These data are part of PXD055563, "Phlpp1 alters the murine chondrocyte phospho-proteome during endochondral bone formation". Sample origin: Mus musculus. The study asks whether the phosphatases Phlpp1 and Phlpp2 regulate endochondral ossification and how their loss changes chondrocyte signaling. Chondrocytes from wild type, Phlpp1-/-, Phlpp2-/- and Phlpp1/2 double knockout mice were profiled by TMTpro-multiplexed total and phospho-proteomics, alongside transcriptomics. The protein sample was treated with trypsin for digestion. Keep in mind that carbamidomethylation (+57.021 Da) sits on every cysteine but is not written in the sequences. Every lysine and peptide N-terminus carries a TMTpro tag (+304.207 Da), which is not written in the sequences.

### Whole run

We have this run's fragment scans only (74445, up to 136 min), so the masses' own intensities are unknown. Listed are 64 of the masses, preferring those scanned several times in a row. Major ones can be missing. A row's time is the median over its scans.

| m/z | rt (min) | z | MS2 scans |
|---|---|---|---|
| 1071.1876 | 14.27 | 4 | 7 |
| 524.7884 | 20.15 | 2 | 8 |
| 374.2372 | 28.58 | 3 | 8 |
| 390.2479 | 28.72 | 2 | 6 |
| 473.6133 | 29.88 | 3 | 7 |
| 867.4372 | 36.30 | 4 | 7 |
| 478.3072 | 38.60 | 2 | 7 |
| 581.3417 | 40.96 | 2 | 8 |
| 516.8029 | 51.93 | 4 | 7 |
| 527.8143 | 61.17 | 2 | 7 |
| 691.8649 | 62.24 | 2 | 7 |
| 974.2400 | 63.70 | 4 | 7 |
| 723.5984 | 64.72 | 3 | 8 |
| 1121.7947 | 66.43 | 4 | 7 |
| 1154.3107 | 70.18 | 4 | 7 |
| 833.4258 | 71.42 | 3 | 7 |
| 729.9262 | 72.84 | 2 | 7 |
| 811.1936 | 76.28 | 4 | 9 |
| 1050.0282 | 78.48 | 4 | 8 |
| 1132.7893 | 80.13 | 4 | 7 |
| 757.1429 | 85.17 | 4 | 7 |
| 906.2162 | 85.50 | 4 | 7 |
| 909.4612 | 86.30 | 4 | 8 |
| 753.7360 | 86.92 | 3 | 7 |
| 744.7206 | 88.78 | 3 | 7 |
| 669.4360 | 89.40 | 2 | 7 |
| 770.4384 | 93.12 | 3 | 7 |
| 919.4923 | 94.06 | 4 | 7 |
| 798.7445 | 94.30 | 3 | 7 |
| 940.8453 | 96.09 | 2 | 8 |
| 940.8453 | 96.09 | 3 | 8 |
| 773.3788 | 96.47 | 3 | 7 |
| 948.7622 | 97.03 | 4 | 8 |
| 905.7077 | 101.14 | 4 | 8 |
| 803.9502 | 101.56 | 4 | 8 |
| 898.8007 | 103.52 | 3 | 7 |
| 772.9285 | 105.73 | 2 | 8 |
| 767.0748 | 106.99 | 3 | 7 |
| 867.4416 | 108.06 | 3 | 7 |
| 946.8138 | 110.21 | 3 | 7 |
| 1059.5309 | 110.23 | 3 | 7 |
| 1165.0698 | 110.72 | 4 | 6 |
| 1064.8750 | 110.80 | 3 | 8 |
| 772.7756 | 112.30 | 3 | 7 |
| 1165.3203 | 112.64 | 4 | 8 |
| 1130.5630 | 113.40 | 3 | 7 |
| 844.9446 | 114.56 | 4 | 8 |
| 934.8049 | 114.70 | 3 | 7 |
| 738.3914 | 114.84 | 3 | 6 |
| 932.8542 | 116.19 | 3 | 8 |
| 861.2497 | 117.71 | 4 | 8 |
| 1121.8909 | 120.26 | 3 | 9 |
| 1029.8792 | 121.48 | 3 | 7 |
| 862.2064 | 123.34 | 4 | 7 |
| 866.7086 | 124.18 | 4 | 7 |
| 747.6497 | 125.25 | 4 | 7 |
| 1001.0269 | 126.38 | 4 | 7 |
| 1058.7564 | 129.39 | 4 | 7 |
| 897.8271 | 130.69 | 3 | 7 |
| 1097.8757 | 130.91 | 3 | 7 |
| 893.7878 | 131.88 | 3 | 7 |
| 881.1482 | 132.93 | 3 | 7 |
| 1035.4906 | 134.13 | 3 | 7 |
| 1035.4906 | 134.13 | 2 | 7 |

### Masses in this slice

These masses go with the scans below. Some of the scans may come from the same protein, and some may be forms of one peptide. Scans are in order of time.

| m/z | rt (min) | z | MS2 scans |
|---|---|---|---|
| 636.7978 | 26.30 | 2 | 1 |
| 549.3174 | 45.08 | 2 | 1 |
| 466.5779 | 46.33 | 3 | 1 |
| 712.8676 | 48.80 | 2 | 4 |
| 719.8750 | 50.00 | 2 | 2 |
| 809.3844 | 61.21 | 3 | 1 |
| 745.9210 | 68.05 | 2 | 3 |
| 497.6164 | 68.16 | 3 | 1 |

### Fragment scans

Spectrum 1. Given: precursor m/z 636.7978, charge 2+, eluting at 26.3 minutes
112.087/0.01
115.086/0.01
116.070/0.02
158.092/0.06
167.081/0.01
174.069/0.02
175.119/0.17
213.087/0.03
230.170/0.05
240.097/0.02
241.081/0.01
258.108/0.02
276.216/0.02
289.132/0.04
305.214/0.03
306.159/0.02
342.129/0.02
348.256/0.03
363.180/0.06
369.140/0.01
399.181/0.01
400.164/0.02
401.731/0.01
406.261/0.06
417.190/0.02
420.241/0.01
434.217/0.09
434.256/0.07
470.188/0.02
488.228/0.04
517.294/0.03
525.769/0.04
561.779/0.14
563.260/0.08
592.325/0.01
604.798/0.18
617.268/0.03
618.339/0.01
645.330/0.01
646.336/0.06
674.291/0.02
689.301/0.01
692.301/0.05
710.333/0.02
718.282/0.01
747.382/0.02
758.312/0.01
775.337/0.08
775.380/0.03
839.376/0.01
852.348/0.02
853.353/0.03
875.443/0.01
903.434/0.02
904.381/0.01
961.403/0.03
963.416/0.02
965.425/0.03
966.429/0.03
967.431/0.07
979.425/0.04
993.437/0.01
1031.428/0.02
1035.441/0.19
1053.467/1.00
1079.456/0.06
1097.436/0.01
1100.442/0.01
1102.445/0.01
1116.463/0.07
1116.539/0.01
Possible identities:
- EM(+15.99)EEQMR | high, 99%
Peak annotations: 175.12 is y1 +R | 306.16 is y2 +M | 434.22 is y3 +Q | 563.26 is y4 +E | 692.30 is y5 +E | 434.26 is b1 +E | 710.33 is b3 +M(+15.99)E | 839.38 is b4 +E | 967.43 is b5 +Q | 158.09 is y1-NH3 | 289.13 is y2-NH3 | 417.19 is y3-NH3 | 674.29 is y5-H2O | 775.34 is y6-CH4SO | 517.29 is b2-CH4SO | 646.34 is b3-CH4SO | 775.38 is b4-CH4SO | 903.43 is b5-CH4SO | 406.26 is a1 | 604.80 is p-CH4SO 2+ | 112.09 is imm R-NH3 | 305.21 is tag ion

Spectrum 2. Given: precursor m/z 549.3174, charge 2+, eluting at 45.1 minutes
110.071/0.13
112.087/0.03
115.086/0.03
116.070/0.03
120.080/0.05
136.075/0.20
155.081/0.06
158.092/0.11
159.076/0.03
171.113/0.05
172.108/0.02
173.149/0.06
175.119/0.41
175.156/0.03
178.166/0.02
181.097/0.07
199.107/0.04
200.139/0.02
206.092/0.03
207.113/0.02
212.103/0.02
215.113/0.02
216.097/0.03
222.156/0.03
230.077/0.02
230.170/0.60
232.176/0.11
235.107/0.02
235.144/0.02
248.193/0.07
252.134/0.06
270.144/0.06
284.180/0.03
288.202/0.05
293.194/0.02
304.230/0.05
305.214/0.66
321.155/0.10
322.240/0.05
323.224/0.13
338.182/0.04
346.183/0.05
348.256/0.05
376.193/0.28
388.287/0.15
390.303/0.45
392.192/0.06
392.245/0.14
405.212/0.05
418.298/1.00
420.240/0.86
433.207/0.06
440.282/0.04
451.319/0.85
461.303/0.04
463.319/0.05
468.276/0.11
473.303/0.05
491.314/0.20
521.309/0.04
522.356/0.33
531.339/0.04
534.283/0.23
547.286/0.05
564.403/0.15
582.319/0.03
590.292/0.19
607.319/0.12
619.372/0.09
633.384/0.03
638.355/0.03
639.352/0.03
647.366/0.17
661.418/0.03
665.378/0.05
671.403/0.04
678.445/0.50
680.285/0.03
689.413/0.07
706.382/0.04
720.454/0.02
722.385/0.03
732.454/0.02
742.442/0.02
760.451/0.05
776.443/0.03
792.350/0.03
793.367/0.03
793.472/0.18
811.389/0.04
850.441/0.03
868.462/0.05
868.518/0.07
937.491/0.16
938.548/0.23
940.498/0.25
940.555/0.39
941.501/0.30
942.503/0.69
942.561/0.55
Possible identities:
- SVPTAYR | fairly high, 90%
Peak annotations: 175.12 is y1 +R | 338.18 is y2 +Y | 607.32 is y5 +PTA | 706.38 is y6 +V | 392.25 is b1 +S | 491.31 is b2 +V | 689.41 is b4 +PT | 760.45 is b5 +A | 158.09 is y1-NH3 | 321.16 is y2-NH3 | 392.19 is y3-NH3 | 590.29 is y5-NH3 | 473.30 is b2-H2O | 671.40 is b4-H2O | 742.44 is b5-H2O | 463.32 is a2 | 661.42 is a4 | 732.45 is a5 | 112.09 is imm R-NH3 | 136.08 is imm Y | 305.21 is tag ion

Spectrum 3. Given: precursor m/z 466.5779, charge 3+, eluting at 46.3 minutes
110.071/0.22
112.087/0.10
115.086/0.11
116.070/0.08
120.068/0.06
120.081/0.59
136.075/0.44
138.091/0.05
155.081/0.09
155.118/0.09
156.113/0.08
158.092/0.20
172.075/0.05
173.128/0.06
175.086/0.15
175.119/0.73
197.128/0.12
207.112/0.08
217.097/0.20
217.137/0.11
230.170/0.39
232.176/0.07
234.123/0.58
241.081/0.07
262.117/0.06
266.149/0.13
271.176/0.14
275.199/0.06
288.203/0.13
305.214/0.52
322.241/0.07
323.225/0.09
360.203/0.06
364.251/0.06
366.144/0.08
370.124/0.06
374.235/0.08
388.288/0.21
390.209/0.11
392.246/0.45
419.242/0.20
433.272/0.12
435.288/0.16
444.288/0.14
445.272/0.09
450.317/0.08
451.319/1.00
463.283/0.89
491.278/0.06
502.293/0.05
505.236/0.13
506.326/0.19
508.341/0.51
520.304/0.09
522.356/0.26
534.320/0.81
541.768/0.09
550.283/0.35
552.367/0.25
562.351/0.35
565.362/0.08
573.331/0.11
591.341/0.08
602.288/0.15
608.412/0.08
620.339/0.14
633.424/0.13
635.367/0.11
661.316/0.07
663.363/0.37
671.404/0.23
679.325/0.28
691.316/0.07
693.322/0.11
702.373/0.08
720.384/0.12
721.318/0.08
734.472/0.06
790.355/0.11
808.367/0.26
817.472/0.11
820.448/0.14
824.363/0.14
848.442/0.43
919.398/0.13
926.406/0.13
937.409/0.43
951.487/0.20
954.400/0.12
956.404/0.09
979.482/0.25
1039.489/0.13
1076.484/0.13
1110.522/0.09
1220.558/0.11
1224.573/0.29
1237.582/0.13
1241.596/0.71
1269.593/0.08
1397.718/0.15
Possible identities:
- REEEMMIR | high, 99%
Peak annotations: 175.12 is y1 +R | 288.20 is y2 +I | 419.24 is y3 +M | 550.28 is y4 +M | 679.33 is y5 +E | 808.37 is y6 +E | 937.41 is y7 +E | 360.20 is b3 2+ +REE | 848.44 is b4 +E | 979.48 is b5 +M | 1110.52 is b6 +M | 158.09 is y1-NH3 | 271.18 is y2-NH3 | 661.32 is y5-H2O | 790.36 is y6-H2O | 919.40 is y7-H2O | 573.33 is b2-NH3 | 702.37 is b3-NH3 | 820.45 is a4 | 951.49 is a5 | 1397.72 is p | 112.09 is imm R-NH3 | 305.21 is tag ion

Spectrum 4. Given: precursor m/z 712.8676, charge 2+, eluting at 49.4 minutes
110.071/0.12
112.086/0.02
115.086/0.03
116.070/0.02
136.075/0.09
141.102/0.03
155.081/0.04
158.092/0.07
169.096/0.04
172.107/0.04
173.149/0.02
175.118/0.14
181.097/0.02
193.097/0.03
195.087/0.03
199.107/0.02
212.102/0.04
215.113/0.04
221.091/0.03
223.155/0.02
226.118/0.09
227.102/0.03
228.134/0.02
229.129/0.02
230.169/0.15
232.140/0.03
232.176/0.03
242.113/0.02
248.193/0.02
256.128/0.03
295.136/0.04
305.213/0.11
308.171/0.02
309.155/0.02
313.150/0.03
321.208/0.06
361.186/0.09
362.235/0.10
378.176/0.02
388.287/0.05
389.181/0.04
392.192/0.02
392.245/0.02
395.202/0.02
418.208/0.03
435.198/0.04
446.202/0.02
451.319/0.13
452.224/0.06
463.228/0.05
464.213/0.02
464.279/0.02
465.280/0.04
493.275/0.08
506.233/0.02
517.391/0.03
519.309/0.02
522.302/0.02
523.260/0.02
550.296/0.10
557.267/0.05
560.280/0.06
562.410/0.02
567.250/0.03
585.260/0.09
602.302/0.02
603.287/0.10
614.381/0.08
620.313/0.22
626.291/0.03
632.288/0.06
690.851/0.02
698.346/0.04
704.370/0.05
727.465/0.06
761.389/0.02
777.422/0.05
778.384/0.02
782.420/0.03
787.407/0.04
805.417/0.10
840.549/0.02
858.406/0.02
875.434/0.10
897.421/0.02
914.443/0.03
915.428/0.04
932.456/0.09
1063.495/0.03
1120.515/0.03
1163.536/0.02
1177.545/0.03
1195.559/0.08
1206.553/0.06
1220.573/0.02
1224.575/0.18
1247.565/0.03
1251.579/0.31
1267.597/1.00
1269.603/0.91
Possible identities:
- GMGPGTPAGYGR | high, 99%
Peak annotations: 175.12 is y1 +R | 232.14 is y2 +G | 395.20 is y3 +Y | 452.22 is y4 +G | 523.26 is y5 +A | 620.31 is y6 +P | 361.19 is y7 2+ +T | 778.38 is y8 +G | 875.43 is y9 +P | 932.46 is y10 +G | 1063.50 is y11 +M | 362.24 is b1 +G | 493.28 is b2 +M | 550.30 is b3 +G | 704.37 is b5 +PG | 805.42 is b6 +T | 158.09 is y1-NH3 | 215.11 is y2-NH3 | 378.18 is y3-NH3 | 435.20 is y4-NH3 | 506.23 is y5-NH3 | 603.29 is y6-NH3 | 858.41 is y9-NH3 | 914.44 is y10-H2O | 915.43 is y10-NH3 | 787.41 is b6-H2O | 465.28 is a2 | 522.30 is a3 | 777.42 is a6 | 212.10 is internal-GPG | 226.12 is internal-PAG | 256.13 is internal-PGT | 313.15 is internal-GPGT | 389.18 is internal-PAGY | 446.20 is internal-PAGYG | 112.09 is imm R-NH3 | 136.08 is imm Y | 305.21 is tag ion

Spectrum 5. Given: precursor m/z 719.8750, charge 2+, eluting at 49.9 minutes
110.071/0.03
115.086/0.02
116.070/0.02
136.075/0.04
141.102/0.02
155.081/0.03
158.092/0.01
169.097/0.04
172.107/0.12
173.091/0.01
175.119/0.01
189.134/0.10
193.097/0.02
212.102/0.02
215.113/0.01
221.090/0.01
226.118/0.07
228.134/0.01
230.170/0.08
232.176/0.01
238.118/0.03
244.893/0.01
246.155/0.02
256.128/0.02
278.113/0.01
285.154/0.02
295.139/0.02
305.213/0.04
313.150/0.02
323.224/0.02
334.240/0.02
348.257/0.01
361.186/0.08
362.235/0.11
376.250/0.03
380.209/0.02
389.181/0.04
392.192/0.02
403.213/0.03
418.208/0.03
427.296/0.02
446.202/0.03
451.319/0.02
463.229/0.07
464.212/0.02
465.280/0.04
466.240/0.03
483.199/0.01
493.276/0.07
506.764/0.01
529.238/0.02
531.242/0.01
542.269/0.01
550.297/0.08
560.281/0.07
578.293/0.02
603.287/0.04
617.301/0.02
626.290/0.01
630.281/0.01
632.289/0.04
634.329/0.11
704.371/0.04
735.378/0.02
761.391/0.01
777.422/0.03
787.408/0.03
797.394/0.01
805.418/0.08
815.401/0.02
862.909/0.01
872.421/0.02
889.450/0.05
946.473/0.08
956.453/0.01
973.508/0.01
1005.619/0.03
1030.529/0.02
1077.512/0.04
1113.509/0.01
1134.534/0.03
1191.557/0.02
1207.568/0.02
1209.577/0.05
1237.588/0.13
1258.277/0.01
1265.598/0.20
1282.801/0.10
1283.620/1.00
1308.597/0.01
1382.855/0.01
Compared with scan 4, this peptide measures about 14.01 Da heavier. The peaks in common include that scan's b1, b2, b3, b5 and b6. Shifted by that mass: scan 4's y1 to 189.13, y2 to 246.16, y4 to 466.24, y6 to 634.33, y9 to 889.45.
Possible identities:
- GMGPGTPAGYGR(+14.02) | fairly high, 90%
Peak annotations: 189.13 is y1 +R(+14.02) | 246.16 is y2 +G | 466.24 is y4 +GY | 634.33 is y6 +PA | 735.38 is y7 +T | 889.45 is y9 +PG | 946.47 is y10 +G | 1077.51 is y11 +M | 362.24 is b1 +G | 493.28 is b2 +M | 550.30 is b3 +G | 704.37 is b5 +PG | 805.42 is b6 +T | 973.51 is b8 +PA | 1030.53 is b9 +G | 172.11 is y1-NH3 | 392.19 is y3-NH3 | 617.30 is y6-NH3 | 872.42 is y9-NH3 | 787.41 is b6-H2O | 334.24 is a1 | 465.28 is a2 | 777.42 is a6 | 212.10 is internal-GPG | 226.12 is internal-PAG | 238.12 is internal-PGT-H2O | 256.13 is internal-PGT | 278.11 is internal-GYG | 313.15 is internal-GPGT | 389.18 is internal-PAGY | 446.20 is internal-PAGYG | 136.08 is imm Y | 305.21 is tag ion

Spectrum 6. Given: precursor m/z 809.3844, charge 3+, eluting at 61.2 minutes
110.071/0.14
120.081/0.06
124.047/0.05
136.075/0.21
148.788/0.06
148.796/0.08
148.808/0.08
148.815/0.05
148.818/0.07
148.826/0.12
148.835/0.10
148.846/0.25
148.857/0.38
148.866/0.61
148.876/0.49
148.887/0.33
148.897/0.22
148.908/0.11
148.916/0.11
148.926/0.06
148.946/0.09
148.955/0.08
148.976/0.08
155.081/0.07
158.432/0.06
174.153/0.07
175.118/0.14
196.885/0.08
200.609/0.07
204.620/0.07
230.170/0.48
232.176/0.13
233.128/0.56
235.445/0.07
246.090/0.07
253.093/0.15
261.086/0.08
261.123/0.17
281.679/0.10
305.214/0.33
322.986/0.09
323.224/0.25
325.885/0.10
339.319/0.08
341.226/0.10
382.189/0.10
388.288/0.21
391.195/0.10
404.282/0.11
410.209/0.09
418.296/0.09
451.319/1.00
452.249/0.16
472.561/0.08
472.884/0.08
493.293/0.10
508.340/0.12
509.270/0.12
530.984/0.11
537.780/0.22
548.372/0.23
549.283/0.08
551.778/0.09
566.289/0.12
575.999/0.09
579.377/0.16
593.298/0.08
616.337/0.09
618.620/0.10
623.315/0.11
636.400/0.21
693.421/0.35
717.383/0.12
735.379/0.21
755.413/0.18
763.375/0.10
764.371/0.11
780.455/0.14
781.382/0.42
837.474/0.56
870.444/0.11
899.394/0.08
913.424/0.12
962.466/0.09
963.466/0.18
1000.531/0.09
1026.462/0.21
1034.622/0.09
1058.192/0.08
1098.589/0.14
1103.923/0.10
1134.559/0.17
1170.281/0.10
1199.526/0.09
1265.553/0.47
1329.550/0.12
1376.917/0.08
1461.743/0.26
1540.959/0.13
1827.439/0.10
Possible identities:
- M(+15.99)GGGGTMNMGDPYGSGGQK | high, 99%
Peak annotations: 451.32 is y1 +K | 579.38 is y2 +Q | 636.40 is y3 +G | 693.42 is y4 +G | 780.46 is y5 +S | 837.47 is y6 +G | 1000.53 is y7 +Y | 452.25 is b1 +M(+15.99) | 509.27 is b2 +G | 566.29 is b3 +G | 623.32 is b4 +G | 781.38 is b6 +GT | 1026.46 is b8 +MN | 1329.55 is b11 +MGD | 281.68 is y2-NH3 2+ | 616.34 is b5-CH4SO | 717.38 is b6-CH4SO | 763.38 is b6-H2O | 962.47 is b8-CH4SO | 1265.55 is b11-CH4SO | 136.08 is imm Y | 305.21 is tag ion

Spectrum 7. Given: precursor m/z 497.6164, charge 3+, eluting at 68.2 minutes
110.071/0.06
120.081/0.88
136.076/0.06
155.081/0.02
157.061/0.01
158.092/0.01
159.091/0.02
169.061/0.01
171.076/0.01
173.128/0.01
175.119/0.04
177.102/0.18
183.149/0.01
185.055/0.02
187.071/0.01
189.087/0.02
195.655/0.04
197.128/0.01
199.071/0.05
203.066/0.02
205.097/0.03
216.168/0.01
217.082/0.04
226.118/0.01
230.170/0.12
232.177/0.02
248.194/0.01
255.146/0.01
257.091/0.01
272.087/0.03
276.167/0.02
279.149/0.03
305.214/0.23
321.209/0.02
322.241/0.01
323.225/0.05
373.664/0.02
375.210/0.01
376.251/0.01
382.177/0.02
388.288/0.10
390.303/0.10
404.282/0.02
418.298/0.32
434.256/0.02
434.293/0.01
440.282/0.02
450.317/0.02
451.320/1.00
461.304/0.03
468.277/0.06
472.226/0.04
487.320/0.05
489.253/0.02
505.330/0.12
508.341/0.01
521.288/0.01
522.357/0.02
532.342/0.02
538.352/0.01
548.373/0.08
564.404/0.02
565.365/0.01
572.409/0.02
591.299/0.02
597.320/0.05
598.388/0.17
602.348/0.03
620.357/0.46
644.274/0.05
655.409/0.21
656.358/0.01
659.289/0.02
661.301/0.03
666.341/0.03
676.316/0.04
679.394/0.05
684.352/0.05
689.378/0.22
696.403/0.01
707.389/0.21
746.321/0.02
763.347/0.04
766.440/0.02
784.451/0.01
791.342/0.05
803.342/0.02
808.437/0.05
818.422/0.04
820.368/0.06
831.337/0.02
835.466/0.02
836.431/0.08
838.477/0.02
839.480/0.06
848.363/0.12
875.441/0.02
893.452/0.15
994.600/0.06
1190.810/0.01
Possible identities:
- ISDSEGFK | high, 99%
Peak annotations: 451.32 is y1 +K | 598.39 is y2 +F | 655.41 is y3 +G | 784.45 is y4 +E | 418.30 is b1 +I | 505.33 is b2 +S | 620.36 is b3 +D | 707.39 is b4 +S | 836.43 is b5 +E | 893.45 is b6 +G | 434.29 is y1-NH3 | 766.44 is y4-H2O | 487.32 is b2-H2O | 602.35 is b3-H2O | 689.38 is b4-H2O | 818.42 is b5-H2O | 875.44 is b6-H2O | 390.30 is a1 | 679.39 is a4 | 808.44 is a5 | 169.06 is internal-EG-H2O | 177.10 is internal-GF-CO | 185.06 is internal-SD-H2O | 187.07 is internal-EG | 189.09 is internal-SE-CO | 199.07 is internal-SE-H2O | 203.07 is internal-SD | 205.10 is internal-GF | 217.08 is internal-SE | 120.08 is imm F | 305.21 is tag ion

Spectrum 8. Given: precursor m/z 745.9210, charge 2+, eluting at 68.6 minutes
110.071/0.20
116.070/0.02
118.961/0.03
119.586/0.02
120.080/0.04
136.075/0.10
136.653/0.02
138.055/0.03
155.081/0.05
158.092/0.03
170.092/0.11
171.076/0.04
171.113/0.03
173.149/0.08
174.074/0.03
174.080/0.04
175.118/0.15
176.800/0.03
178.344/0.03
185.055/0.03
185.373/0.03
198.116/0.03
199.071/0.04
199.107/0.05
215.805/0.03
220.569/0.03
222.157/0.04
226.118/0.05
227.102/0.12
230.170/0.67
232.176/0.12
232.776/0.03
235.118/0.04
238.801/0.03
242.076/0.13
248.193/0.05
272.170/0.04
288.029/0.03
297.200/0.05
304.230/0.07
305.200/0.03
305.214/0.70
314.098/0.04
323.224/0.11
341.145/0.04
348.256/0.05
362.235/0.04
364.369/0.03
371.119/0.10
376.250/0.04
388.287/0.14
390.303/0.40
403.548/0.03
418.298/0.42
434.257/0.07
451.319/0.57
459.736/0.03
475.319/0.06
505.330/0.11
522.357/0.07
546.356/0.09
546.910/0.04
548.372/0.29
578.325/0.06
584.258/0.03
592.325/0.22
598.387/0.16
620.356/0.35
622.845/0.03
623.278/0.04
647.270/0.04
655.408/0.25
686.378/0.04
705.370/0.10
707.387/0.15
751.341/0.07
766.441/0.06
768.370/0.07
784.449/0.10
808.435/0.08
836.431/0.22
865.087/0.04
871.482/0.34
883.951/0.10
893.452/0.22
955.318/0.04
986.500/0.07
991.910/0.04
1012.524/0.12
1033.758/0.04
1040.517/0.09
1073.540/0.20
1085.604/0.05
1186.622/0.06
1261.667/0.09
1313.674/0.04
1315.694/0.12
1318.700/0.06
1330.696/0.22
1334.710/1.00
The same neutral mass as scan 7, at another charge and at about the same time. Shared peaks include scan 7's b3, b4, b5, b6, y1, y2, y3 and y4.
Possible identities:
- ISDSEGFK | high, 99%
Peak annotations: 451.32 is y1 +K | 598.39 is y2 +F | 655.41 is y3 +G | 784.45 is y4 +E | 871.48 is y5 +S | 986.50 is y6 +D | 1073.54 is y7 +S | 418.30 is b1 +I | 505.33 is b2 +S | 620.36 is b3 +D | 707.39 is b4 +S | 836.43 is b5 +E | 893.45 is b6 +G | 1040.52 is b7 +F | 766.44 is y4-H2O | 390.30 is a1 | 808.44 is a5 | 1012.52 is a7 | 120.08 is imm F | 305.21 is tag ion

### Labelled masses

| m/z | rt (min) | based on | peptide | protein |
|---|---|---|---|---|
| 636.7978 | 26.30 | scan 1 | EM(+15.99)EEQMR | Sfpq |
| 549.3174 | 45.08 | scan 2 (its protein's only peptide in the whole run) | SVPTAYR | Sfswap (rests on one peptide) |
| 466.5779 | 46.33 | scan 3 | REEEMMIR | Sfpq |
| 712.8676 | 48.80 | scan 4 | GMGPGTPAGYGR | Sfpq |
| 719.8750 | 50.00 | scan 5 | GMGPGTPAGYGR(+14.02) | Sfpq |
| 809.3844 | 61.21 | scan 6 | M(+15.99)GGGGTMNMGDPYGSGGQK | Sfpq |
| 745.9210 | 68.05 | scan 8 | ISDSEGFK | Sfpq |
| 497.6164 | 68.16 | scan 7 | ISDSEGFK | Sfpq |

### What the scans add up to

- Scans 1, 3, 4, 5, 6, 7 and 8: 5 peptides of Splicing factor, proline- and glutamine-rich (Sfpq, Q8VIJ6). These scans cover residues 264-271, 566-573, 576-582, 604-622 and 674-685 of its 699 residues.